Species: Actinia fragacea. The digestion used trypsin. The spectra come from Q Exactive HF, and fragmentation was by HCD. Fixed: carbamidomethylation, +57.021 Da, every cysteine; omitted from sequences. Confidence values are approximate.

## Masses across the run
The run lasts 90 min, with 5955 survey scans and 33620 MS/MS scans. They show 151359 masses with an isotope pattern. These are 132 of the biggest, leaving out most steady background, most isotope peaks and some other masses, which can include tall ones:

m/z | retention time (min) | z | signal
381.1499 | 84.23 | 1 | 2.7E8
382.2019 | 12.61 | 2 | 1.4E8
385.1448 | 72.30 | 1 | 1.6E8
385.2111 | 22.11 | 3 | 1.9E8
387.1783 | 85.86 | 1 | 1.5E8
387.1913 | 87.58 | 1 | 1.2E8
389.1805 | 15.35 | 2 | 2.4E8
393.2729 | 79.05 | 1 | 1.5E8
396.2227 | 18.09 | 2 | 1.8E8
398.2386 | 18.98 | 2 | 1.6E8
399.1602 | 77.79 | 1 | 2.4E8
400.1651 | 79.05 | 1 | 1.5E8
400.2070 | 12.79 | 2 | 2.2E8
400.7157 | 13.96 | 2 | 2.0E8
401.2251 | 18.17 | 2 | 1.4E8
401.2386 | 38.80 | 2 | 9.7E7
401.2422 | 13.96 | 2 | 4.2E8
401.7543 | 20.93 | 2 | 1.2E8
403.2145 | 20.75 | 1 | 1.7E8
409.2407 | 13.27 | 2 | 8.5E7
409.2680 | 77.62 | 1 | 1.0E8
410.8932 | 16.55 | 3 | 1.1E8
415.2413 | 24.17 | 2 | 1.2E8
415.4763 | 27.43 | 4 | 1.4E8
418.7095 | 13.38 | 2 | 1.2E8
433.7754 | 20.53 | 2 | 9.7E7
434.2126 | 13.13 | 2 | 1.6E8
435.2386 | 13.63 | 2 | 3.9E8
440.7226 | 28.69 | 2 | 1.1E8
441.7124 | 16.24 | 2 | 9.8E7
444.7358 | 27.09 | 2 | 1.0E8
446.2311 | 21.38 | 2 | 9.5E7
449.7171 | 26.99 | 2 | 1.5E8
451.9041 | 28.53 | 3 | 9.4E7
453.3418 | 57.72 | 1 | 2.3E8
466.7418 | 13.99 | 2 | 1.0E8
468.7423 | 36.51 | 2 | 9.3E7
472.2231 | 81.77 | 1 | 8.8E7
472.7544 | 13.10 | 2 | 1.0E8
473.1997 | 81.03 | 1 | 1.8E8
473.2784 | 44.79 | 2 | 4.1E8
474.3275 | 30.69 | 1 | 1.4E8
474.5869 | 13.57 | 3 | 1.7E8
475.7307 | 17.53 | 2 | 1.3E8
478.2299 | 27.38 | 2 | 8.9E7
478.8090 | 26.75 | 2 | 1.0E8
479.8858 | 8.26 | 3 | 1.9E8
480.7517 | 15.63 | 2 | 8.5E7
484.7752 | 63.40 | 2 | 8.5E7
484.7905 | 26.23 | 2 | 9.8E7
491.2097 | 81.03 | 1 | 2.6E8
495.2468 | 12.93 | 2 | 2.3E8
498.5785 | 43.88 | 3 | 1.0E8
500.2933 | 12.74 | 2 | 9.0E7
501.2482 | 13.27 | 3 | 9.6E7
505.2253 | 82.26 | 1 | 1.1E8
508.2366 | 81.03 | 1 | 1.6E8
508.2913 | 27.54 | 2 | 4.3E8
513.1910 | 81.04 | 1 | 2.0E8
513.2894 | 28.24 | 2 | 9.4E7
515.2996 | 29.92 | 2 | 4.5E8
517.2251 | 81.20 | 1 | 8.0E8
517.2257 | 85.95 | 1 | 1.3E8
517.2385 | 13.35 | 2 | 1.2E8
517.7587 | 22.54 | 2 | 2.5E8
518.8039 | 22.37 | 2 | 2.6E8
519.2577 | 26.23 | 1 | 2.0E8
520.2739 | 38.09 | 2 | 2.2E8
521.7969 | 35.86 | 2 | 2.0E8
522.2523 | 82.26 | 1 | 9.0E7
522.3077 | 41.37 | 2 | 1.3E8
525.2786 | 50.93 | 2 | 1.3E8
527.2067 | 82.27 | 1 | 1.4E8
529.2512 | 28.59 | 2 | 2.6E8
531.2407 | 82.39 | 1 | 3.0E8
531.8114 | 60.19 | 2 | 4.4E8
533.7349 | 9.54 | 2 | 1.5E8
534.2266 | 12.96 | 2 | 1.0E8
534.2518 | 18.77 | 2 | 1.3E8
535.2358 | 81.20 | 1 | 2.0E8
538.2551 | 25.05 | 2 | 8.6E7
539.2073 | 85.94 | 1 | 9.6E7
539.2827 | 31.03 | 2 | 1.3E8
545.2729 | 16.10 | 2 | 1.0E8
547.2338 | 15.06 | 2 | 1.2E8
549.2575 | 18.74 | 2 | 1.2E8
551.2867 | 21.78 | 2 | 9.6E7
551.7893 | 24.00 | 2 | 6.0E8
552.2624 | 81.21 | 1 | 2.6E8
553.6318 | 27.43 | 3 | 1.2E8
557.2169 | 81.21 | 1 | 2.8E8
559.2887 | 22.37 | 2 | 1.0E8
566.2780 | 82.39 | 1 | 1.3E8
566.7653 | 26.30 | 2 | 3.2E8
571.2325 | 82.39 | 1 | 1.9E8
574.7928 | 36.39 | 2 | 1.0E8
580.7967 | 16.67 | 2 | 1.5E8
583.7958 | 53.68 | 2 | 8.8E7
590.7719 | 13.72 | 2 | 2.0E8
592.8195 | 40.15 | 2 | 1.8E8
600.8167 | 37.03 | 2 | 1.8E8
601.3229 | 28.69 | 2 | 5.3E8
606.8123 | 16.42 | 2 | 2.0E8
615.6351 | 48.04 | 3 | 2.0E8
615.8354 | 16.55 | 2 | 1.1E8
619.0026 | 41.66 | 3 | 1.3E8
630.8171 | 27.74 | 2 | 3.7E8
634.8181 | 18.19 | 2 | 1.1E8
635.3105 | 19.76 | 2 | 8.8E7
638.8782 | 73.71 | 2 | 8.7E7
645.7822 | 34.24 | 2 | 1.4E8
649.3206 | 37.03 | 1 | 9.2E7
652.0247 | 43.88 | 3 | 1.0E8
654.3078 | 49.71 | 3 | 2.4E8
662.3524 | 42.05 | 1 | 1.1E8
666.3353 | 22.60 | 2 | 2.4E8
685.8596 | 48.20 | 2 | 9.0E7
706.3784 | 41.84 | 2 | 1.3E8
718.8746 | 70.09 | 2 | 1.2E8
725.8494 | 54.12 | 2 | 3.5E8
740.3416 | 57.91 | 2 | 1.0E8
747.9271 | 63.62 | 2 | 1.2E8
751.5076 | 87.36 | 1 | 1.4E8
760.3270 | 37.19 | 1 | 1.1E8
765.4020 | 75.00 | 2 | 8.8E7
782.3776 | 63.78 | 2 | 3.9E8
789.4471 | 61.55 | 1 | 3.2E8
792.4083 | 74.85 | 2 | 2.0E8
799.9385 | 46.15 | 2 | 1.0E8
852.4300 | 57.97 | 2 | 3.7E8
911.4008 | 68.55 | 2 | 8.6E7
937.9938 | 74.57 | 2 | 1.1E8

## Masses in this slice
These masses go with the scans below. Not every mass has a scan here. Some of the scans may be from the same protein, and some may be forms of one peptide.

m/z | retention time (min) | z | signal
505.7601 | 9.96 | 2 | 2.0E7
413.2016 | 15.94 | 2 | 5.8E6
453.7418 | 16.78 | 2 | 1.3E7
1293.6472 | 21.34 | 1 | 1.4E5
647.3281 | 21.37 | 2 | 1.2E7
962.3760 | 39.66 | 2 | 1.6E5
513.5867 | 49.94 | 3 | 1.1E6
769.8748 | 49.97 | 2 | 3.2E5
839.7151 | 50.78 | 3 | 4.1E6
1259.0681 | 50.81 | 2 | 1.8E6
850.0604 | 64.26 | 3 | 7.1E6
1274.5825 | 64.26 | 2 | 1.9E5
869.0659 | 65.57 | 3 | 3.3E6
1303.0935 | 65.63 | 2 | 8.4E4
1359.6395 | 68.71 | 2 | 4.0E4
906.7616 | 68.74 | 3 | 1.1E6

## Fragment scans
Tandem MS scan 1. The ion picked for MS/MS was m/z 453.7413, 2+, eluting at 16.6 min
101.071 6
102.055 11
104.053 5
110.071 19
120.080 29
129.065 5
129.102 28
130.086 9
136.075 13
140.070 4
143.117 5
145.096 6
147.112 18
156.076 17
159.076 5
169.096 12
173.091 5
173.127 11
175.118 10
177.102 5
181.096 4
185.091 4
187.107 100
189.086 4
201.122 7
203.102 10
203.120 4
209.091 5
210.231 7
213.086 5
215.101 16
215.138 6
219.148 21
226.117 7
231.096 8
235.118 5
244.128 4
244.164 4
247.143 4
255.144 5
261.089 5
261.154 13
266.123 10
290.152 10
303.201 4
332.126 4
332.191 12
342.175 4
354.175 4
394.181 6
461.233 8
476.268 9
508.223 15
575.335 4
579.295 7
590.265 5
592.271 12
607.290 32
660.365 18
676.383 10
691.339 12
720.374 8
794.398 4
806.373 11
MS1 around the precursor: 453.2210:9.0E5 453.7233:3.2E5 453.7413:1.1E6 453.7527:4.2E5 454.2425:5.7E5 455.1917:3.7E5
Marked peaks:
mz,ion
187.11,y(2)
129.07,b(2)
266.12,b(3)
394.18,b(4)
508.22,b(5)
607.29,b(6)
720.37,b(7)
169.10,y(2)-H2O
590.27,b(6)-NH3
101.07,a(2)
579.30,a(6)
342.18,int QNV
110.07,H immonium
Sequences that fit:
#1 GAHQNVIPA (99%)
Source protein: Glyceraldehyde-3-phosphate dehydrogenase (LOC116300146, A0A6P8I9T7, Actinia tenebrosa)

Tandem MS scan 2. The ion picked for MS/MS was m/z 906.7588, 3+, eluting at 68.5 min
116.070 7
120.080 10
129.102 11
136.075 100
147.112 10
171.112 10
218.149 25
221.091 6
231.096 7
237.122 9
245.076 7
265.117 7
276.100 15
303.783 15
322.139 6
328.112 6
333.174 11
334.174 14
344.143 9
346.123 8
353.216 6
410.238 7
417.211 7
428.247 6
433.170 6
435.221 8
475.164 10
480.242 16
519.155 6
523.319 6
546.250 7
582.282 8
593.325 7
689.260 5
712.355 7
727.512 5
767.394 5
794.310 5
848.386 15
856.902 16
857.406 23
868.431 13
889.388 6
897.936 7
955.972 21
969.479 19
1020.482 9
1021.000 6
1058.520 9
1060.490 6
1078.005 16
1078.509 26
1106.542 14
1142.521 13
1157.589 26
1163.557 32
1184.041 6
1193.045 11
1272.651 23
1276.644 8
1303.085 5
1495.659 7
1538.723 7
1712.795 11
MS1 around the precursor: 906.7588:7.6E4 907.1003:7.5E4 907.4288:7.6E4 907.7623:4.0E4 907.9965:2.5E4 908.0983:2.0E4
Marked peaks:
mz,ion
147.11,y(1)
218.15,y(2)
333.17,y(3)
480.24,y(4)
593.33,y(5)
767.39,y(7)
868.43,y(8)
969.48,y(9)
1106.54,y(10)
1163.56,y(11)
582.28,y(11)^2+
1276.64,y(12)
712.36,y(13)^2+
1538.72,y(14)
1712.80,y(16)
856.90,y(16)^2+
955.97,y(18)^2+
1020.48,y(19)^2+
1078.01,y(20)^2+
1142.52,y(21)^2+
1193.05,y(22)^2+
1303.09,y(24)^2+
171.11,b(2)
334.17,b(3)
435.22,b(4)
129.10,y(1)-H2O
848.39,y(16)-NH3^2+
897.94,y(17)-NH3^2+
1184.04,y(22)-H2O^2+
417.21,b(4)-H2O
546.25,b(5)-H2O
889.39,b(8)-H2O
221.09,int GY
231.10,int TE
237.12,int YT-CO
245.08,int ED
265.12,int YT
322.14,int GYT
328.11,int TED-H2O
344.14,int DEV
346.12,int TED
475.16,int TEDE
120.08,F immonium
136.08,Y immonium
857.41,y(16)^2+ M+1
1078.51,y(20)^2+ M+1
Sequences that fit:
#1 LGYTEDEVVSSDFIGHTTSSIFDAK (99%)
Source protein: Glyceraldehyde-3-phosphate dehydrogenase (LOC116300146, A0A6P8I9T7, Actinia tenebrosa)

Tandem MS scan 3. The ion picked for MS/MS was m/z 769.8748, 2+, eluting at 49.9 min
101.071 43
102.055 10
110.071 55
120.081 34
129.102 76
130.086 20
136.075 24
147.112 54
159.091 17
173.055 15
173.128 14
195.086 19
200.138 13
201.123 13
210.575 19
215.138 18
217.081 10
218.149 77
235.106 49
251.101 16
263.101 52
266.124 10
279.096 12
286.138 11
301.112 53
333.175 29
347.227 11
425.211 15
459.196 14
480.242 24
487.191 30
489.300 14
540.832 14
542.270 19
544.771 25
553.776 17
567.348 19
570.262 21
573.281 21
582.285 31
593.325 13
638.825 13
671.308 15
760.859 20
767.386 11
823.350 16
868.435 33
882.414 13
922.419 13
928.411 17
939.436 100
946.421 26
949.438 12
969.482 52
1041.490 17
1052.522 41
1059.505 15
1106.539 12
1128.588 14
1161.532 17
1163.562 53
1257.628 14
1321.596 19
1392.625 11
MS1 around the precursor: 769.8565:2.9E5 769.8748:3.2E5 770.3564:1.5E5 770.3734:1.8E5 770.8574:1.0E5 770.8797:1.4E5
Compared with scan 2, this peptide measures about 1179.52 Da lighter. The peaks in common include that scan's y(4), y(5), y(7), y(8), y(9), y(10), y(11) and y(11)^2+.
Marked peaks:
mz,ion
147.11,y(1)
218.15,y(2)
333.18,y(3)
480.24,y(4)
593.33,y(5)
767.39,y(7)
868.44,y(8)
969.48,y(9)
1106.54,y(10)
553.78,y(10)^2+
1163.56,y(11)
582.29,y(11)^2+
638.83,y(12)^2+
263.10,b(2)
570.26,b(5)
671.31,b(6)
946.42,b(9)
1059.51,b(10)
1321.60,b(12)
1392.63,b(13)
129.10,y(1)-H2O
130.09,y(1)-NH3
200.14,y(2)-H2O
201.12,y(2)-NH3
544.77,y(10)-H2O^2+
573.28,y(11)-H2O^2+
928.41,b(9)-H2O
1041.49,b(10)-H2O
235.11,a(2)
542.27,a(5)
195.09,int GH
110.07,H immonium
120.08,F immonium
Sequences that fit:
#1 DFIGHTTSSIFDAK (99%)
Source protein: Glyceraldehyde-3-phosphate dehydrogenase (LOC116300146, A0A6P8I9T7, Actinia tenebrosa)

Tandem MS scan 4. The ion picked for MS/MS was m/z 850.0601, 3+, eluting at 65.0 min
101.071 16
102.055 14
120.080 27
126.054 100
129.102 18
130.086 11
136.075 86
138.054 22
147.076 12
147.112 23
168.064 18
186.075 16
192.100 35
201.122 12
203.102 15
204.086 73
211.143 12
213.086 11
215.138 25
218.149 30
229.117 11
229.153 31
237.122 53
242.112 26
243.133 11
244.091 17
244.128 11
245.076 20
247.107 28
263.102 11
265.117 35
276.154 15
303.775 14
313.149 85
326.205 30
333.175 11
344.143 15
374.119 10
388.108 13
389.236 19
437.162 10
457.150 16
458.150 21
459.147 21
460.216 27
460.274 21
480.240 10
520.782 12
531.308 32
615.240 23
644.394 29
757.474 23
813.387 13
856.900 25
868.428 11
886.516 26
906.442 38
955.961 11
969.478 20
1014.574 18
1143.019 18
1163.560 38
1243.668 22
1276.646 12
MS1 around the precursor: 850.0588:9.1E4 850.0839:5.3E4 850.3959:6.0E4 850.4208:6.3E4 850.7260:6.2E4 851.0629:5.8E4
Compared with scan 2, this peptide measures about 170.10 Da lighter. Shared peaks include that scan's y(3), y(4), y(8), y(9), y(11), y(12), y(16)^2+ and y(18)^2+. Moved by the same mass: that scan's b(4) to 265.12 (b(2) here).
Marked peaks:
mz,ion
147.11,y(1)
218.15,y(2)
333.18,y(3)
480.24,y(4)
868.43,y(8)
969.48,y(9)
1163.56,y(11)
1276.65,y(12)
813.39,y(15)^2+
856.90,y(16)^2+
906.44,y(17)^2+
955.96,y(18)^2+
265.12,b(2)
129.10,y(1)-H2O
130.09,y(1)-NH3
201.12,y(2)-NH3
247.11,b(2)-H2O
237.12,a(2)
344.14,int DEV
374.12,int EDE
437.16,int SSDF
102.06,E immonium
120.08,F immonium
136.08,Y immonium
Sequences that fit:
#1 YTEDEVVSSDFIGHTTSSIFDAK (99%)
Source protein: Glyceraldehyde-3-phosphate dehydrogenase (LOC116300146, A0A6P8I9T7, Actinia tenebrosa)

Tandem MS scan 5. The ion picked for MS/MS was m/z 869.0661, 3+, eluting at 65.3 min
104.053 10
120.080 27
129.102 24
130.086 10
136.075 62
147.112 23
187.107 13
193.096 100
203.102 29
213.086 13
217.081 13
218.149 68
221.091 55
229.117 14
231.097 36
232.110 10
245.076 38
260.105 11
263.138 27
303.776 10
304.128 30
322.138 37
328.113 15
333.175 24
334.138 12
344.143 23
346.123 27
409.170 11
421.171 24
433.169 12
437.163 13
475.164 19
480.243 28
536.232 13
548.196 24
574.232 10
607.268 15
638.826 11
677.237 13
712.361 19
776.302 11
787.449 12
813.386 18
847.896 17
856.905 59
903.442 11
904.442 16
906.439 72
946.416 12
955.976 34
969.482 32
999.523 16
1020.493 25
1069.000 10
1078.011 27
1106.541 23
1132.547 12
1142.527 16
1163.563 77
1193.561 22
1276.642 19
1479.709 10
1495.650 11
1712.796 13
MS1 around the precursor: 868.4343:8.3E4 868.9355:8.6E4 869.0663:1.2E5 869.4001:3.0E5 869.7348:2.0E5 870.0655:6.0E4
Compared with scan 4, this peptide measures about 57.02 Da heavier. The peaks in common include scan 4's y(4), y(9), y(11), y(12), y(15)^2+, y(16)^2+, y(17)^2+ and y(18)^2+. Moved by the same mass: scan 4's b(2) to 322.14 (b(3) here).
Marked peaks:
mz,ion
147.11,y(1)
218.15,y(2)
333.18,y(3)
480.24,y(4)
969.48,y(9)
1106.54,y(10)
1163.56,y(11)
1276.64,y(12)
638.83,y(12)^2+
712.36,y(13)^2+
813.39,y(15)^2+
1712.80,y(16)
856.91,y(16)^2+
906.44,y(17)^2+
955.98,y(18)^2+
1020.49,y(19)^2+
1078.01,y(20)^2+
1142.53,y(21)^2+
221.09,b(2)
322.14,b(3)
129.10,y(1)-H2O
130.09,y(1)-NH3
232.11,y(4)-NH3^2+
847.90,y(16)-H2O^2+
1069.00,y(20)-H2O^2+
304.13,b(3)-H2O
433.17,b(4)-H2O
548.20,b(5)-H2O
677.24,b(6)-H2O
776.30,b(7)-H2O
193.10,a(2)
187.11,int VS
203.10,int TT
213.09,int TE-H2O
217.08,int ED-CO
229.12,int EV
231.10,int TE
245.08,int ED
328.11,int TED-H2O
334.14,int FDA
344.14,int DEV
346.12,int TED
437.16,int SSDF
475.16,int TEDE
120.08,F immonium
136.08,Y immonium
Sequences that fit:
#1 GYTEDEVVSSDFIGHTTSSIFDAK (99%)
Source protein: Glyceraldehyde-3-phosphate dehydrogenase (LOC116300146, A0A6P8I9T7, Actinia tenebrosa)

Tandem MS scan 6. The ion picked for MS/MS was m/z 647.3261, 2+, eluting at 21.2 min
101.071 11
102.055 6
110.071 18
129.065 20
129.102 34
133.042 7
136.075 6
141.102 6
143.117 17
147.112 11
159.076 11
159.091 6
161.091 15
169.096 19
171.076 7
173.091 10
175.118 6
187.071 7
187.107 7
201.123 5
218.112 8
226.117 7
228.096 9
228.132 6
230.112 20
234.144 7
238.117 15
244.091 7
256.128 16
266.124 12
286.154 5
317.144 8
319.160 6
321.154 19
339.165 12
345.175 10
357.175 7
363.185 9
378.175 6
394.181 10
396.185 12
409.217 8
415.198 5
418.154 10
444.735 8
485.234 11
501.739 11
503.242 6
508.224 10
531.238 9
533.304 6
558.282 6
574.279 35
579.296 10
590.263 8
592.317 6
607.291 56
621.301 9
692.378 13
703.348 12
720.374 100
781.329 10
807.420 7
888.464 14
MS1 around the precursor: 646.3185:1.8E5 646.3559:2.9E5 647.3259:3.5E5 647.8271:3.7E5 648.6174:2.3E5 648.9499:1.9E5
Against scan 1, the neutral mass is about 387.17 Da heavier. The peaks in common include scan 1's b(2), b(3), b(4), b(5), b(6) and b(7). Moved by the same mass: that scan's y(2) to 574.28 (y(7) here).
Marked peaks:
mz,ion
161.09,y(2)
218.11,y(3)
319.16,y(4)
574.28,y(7)
129.07,b(2)
266.12,b(3)
394.18,b(4)
508.22,b(5)
607.29,b(6)
720.37,b(7)
409.22,b(8)^2+
888.46,b(9)
444.74,b(9)^2+
590.26,b(6)-NH3
703.35,b(7)-NH3
558.28,b(12)-H2O^2+
101.07,a(2)
579.30,a(6)
692.38,a(7)
141.10,int PA-CO
159.08,int AS
169.10,int PA
230.11,int TGA
238.12,int PAS-H2O
256.13,int PAS
317.14,int ASTG
357.18,int PAST
485.23,int PASTGA
110.07,H immonium
Sequences that fit:
#1 GAHQNVIPASTGAA (99%)
Source protein: Glyceraldehyde-3-phosphate dehydrogenase (LOC116300146, A0A6P8I9T7, Actinia tenebrosa)

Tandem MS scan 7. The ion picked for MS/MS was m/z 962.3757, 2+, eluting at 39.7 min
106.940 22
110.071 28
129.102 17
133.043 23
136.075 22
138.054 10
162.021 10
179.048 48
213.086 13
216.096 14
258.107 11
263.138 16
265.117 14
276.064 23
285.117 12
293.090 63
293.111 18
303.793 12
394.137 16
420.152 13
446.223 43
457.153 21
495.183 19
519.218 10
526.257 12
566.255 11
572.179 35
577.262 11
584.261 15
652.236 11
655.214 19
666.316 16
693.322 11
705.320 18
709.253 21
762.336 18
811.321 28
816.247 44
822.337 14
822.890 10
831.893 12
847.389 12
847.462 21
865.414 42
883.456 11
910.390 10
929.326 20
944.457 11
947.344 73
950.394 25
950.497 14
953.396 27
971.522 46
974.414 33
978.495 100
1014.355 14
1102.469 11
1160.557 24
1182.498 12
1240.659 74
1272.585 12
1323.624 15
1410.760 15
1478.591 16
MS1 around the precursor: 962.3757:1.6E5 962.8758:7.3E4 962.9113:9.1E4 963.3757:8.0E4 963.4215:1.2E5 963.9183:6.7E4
Marked peaks:
mz,ion
179.05,y(1)
293.09,y(2)
394.14,y(3)
495.18,y(4)
655.21,y(5)
1014.36,y(9)
293.11,b(2)
811.32,b(7)
910.39,b(8)
1182.50,b(11)
276.06,y(2)-NH3
265.12,a(2)
420.15,int SSMN
133.04,C(cam) immonium
136.08,Y immonium
Sequences that fit:
#1 YESSMNVVSNASCTTNC (99%)
Source protein: Glyceraldehyde-3-phosphate dehydrogenase (LOC116300146, A0A6P8I9T7, Actinia tenebrosa)

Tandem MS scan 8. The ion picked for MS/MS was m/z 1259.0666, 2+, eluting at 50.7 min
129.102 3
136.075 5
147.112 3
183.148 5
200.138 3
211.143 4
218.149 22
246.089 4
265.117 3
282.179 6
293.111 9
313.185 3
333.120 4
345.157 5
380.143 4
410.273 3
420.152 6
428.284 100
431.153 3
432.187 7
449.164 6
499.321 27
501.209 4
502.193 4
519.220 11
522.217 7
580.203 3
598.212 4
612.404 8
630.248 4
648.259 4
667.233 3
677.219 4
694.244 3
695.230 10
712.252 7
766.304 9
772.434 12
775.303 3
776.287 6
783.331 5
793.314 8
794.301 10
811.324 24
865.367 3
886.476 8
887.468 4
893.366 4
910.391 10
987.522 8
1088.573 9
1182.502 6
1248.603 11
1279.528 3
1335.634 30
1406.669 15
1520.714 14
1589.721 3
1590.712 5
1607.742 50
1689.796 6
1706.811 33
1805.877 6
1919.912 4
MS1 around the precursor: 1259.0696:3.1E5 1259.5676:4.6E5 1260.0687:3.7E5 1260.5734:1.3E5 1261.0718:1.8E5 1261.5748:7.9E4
Compared with scan 7, the neutral mass is about 593.38 Da heavier. The peaks in common include that scan's b(2), b(7), b(8) and b(11). Moved by the same mass: that scan's y(1) to 772.43 (y(7) here), y(2) to 886.48 (y(8) here), y(3) to 987.52 (y(9) here), y(4) to 1088.57 (y(10) here), y(5) to 1248.60 (y(11) here).
Marked peaks:
mz,ion
147.11,y(1)
218.15,y(2)
428.28,y(4)
499.32,y(5)
612.40,y(6)
772.43,y(7)
886.48,y(8)
987.52,y(9)
1088.57,y(10)
1248.60,y(11)
1335.63,y(12)
1406.67,y(13)
1520.71,y(14)
1607.74,y(15)
1706.81,y(16)
1805.88,y(17)
1919.91,y(18)
293.11,b(2)
380.14,b(3)
598.21,b(5)
712.25,b(6)
811.32,b(7)
910.39,b(8)
1182.50,b(11)
129.10,y(1)-H2O
200.14,y(2)-H2O
410.27,y(4)-H2O
1589.72,y(15)-H2O
1590.71,y(15)-NH3
1689.80,y(16)-NH3
449.16,b(4)-H2O
580.20,b(5)-H2O
694.24,b(6)-H2O
695.23,b(6)-NH3
793.31,b(7)-H2O
794.30,b(7)-NH3
893.37,b(8)-NH3
265.12,a(2)
783.33,a(7)
183.15,int PI-CO
211.14,int PI
246.09,int MN
282.18,int LAP
313.19,int NVV
333.12,int SMN
345.16,int MNV
420.15,int SSMN
432.19,int SMNV
136.08,Y immonium
Sequences that fit:
#1 YESSMNVVSNASCTTNCLAPIAK (99%)
Source protein: Glyceraldehyde-3-phosphate dehydrogenase (LOC116300146, A0A6P8I9T7, Actinia tenebrosa)

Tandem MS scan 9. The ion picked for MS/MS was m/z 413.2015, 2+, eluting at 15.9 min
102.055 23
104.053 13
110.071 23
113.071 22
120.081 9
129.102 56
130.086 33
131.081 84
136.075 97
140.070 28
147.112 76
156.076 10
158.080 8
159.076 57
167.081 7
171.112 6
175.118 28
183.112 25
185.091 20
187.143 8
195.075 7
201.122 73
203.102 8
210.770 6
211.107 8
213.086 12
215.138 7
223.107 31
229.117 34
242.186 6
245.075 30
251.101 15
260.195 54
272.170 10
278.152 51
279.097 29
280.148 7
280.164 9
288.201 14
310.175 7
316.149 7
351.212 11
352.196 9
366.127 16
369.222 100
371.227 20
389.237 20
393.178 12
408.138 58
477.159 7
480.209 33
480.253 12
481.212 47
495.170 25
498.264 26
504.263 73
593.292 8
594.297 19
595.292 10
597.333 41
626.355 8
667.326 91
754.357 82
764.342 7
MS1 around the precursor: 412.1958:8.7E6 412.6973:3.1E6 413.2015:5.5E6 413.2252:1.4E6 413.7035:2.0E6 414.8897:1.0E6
Marked peaks:
mz,ion
147.11,y(1)
260.20,y(2)
389.24,y(3)
504.26,y(4)
667.33,y(5)
754.36,y(6)
159.08,b(2)
129.10,y(1)-H2O
130.09,y(1)-NH3
242.19,y(2)-H2O
371.23,y(3)-H2O
131.08,a(2)
366.13,int SYD
408.14,int YDE
495.17,int SYDE
102.06,E immonium
136.08,Y immonium
Sequences that fit:
#1 ASYDEIK (99%)
Source protein: Glyceraldehyde-3-phosphate dehydrogenase (LOC116300146, A0A6P8I9T7, Actinia tenebrosa)

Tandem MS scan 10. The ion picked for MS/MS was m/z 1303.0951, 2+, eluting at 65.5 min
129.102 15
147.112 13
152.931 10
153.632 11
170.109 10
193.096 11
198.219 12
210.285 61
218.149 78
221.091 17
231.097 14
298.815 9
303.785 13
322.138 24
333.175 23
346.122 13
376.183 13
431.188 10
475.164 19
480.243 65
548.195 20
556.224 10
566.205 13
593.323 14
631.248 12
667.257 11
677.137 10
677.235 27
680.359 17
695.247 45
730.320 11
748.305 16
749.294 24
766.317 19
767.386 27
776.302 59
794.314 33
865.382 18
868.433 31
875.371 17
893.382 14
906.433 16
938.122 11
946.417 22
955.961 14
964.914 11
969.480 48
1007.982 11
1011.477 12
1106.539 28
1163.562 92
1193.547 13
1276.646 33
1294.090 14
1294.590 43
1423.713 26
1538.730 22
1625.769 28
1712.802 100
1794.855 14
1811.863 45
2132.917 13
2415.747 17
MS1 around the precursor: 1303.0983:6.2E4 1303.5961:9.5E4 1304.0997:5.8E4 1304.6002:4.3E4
Same neutral mass as scan 5, at another charge and at about the same time. Shared peaks include scan 5's y(4), y(9), y(10), y(11), y(12), y(16), y(17)^2+ and y(18)^2+.
Marked peaks:
mz,ion
147.11,y(1)
218.15,y(2)
333.18,y(3)
480.24,y(4)
593.32,y(5)
680.36,y(6)
767.39,y(7)
868.43,y(8)
969.48,y(9)
1106.54,y(10)
1163.56,y(11)
1276.65,y(12)
1423.71,y(13)
1538.73,y(14)
1625.77,y(15)
1712.80,y(16)
1811.86,y(17)
906.43,y(17)^2+
955.96,y(18)^2+
221.09,b(2)
322.14,b(3)
566.21,b(5)
695.25,b(6)
794.31,b(7)
893.38,b(8)
129.10,y(1)-H2O
1794.86,y(17)-NH3
1011.48,y(19)-H2O^2+
548.20,b(5)-H2O
677.24,b(6)-H2O
776.30,b(7)-H2O
875.37,b(8)-H2O
193.10,a(2)
667.26,a(6)
766.32,a(7)
865.38,a(8)
1294.09,prec-H2O^2+
1294.59,prec-NH3^2+
231.10,int TE
346.12,int TED
376.18,int DFI
475.16,int TEDE
Sequences that fit:
#1 GYTEDEVVSSDFIGHTTSSIFDAK (99%)
Source protein: Glyceraldehyde-3-phosphate dehydrogenase (LOC116300146, A0A6P8I9T7, Actinia tenebrosa)

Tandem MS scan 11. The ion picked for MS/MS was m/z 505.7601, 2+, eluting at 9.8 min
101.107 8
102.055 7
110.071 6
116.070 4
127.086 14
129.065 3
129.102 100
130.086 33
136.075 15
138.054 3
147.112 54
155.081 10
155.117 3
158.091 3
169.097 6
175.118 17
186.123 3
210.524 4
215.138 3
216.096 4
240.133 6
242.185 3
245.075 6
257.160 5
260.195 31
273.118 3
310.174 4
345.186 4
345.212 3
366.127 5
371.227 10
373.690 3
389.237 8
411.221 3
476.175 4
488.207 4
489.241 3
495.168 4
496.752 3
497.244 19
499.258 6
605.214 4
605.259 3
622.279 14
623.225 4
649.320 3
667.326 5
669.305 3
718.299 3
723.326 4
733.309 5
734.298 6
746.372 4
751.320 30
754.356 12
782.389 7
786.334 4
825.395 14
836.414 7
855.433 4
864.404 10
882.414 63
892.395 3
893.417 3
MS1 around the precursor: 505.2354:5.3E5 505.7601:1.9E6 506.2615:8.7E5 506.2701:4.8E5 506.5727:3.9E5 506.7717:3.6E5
Compared with scan 9, this peptide measures about 185.12 Da heavier. The peaks in common include scan 9's y(1), y(2), y(3), y(5) and y(6).
Marked peaks:
mz,ion
147.11,y(1)
260.20,y(2)
389.24,y(3)
667.33,y(5)
754.36,y(6)
825.40,y(7)
882.41,y(8)
186.12,b(2)
257.16,b(3)
622.28,b(6)
751.32,b(7)
864.40,b(8)
129.10,y(1)-H2O
130.09,y(1)-NH3
242.19,y(2)-H2O
371.23,y(3)-H2O
649.32,y(5)-H2O
169.10,b(2)-NH3
240.13,b(3)-NH3
489.24,b(5)-H2O
733.31,b(7)-H2O
734.30,b(7)-NH3
101.11,a(1)
723.33,a(7)
836.41,a(8)
496.75,prec-H2O^2+
497.24,prec-NH3^2+
129.07,int GA
216.10,int GAS
245.08,int DE
366.13,int SYD
495.17,int SYDE
102.06,E immonium
136.08,Y immonium
Sequences that fit:
#1 KGASYDEIK (99%)
Source protein: Glyceraldehyde-3-phosphate dehydrogenase (LOC116300146, A0A6P8I9T7, Actinia tenebrosa)

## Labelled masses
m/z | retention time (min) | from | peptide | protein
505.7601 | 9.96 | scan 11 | KGASYDEIK | Glyceraldehyde-3-phosphate dehydrogenase (A0A6P8I9T7)
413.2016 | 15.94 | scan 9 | ASYDEIK | Glyceraldehyde-3-phosphate dehydrogenase (A0A6P8I9T7)
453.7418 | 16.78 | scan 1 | GAHQNVIPA | Glyceraldehyde-3-phosphate dehydrogenase (A0A6P8I9T7)
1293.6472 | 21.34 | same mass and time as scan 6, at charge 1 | GAHQNVIPASTGAA | Glyceraldehyde-3-phosphate dehydrogenase (A0A6P8I9T7)
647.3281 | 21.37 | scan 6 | GAHQNVIPASTGAA | Glyceraldehyde-3-phosphate dehydrogenase (A0A6P8I9T7)
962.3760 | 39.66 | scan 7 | YESSMNVVSNASCTTNC | Glyceraldehyde-3-phosphate dehydrogenase (A0A6P8I9T7)
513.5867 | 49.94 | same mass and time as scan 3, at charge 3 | DFIGHTTSSIFDAK | Glyceraldehyde-3-phosphate dehydrogenase (A0A6P8I9T7)
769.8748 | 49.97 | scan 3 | DFIGHTTSSIFDAK | Glyceraldehyde-3-phosphate dehydrogenase (A0A6P8I9T7)
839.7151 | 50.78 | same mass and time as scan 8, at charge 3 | YESSMNVVSNASCTTNCLAPIAK | Glyceraldehyde-3-phosphate dehydrogenase (A0A6P8I9T7)
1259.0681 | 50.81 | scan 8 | YESSMNVVSNASCTTNCLAPIAK | Glyceraldehyde-3-phosphate dehydrogenase (A0A6P8I9T7)
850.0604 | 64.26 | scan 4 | YTEDEVVSSDFIGHTTSSIFDAK | Glyceraldehyde-3-phosphate dehydrogenase (A0A6P8I9T7)
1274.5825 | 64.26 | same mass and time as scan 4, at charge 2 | YTEDEVVSSDFIGHTTSSIFDAK | Glyceraldehyde-3-phosphate dehydrogenase (A0A6P8I9T7)
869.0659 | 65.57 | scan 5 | GYTEDEVVSSDFIGHTTSSIFDAK | Glyceraldehyde-3-phosphate dehydrogenase (A0A6P8I9T7)
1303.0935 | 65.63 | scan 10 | GYTEDEVVSSDFIGHTTSSIFDAK | Glyceraldehyde-3-phosphate dehydrogenase (A0A6P8I9T7)
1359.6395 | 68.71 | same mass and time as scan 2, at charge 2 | LGYTEDEVVSSDFIGHTTSSIFDAK | Glyceraldehyde-3-phosphate dehydrogenase (A0A6P8I9T7)
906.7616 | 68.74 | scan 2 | LGYTEDEVVSSDFIGHTTSSIFDAK | Glyceraldehyde-3-phosphate dehydrogenase (A0A6P8I9T7)

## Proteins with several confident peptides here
- Scans 1, 2, 3, 4, 5, 6, 7, 8, 9, 10 and 11: 10 peptides of Glyceraldehyde-3-phosphate dehydrogenase (LOC116300146, A0A6P8I9T7, Actinia tenebrosa). These scans cover residues 139-161, 200-213, 250-258 and 274-298 of its 335 residues.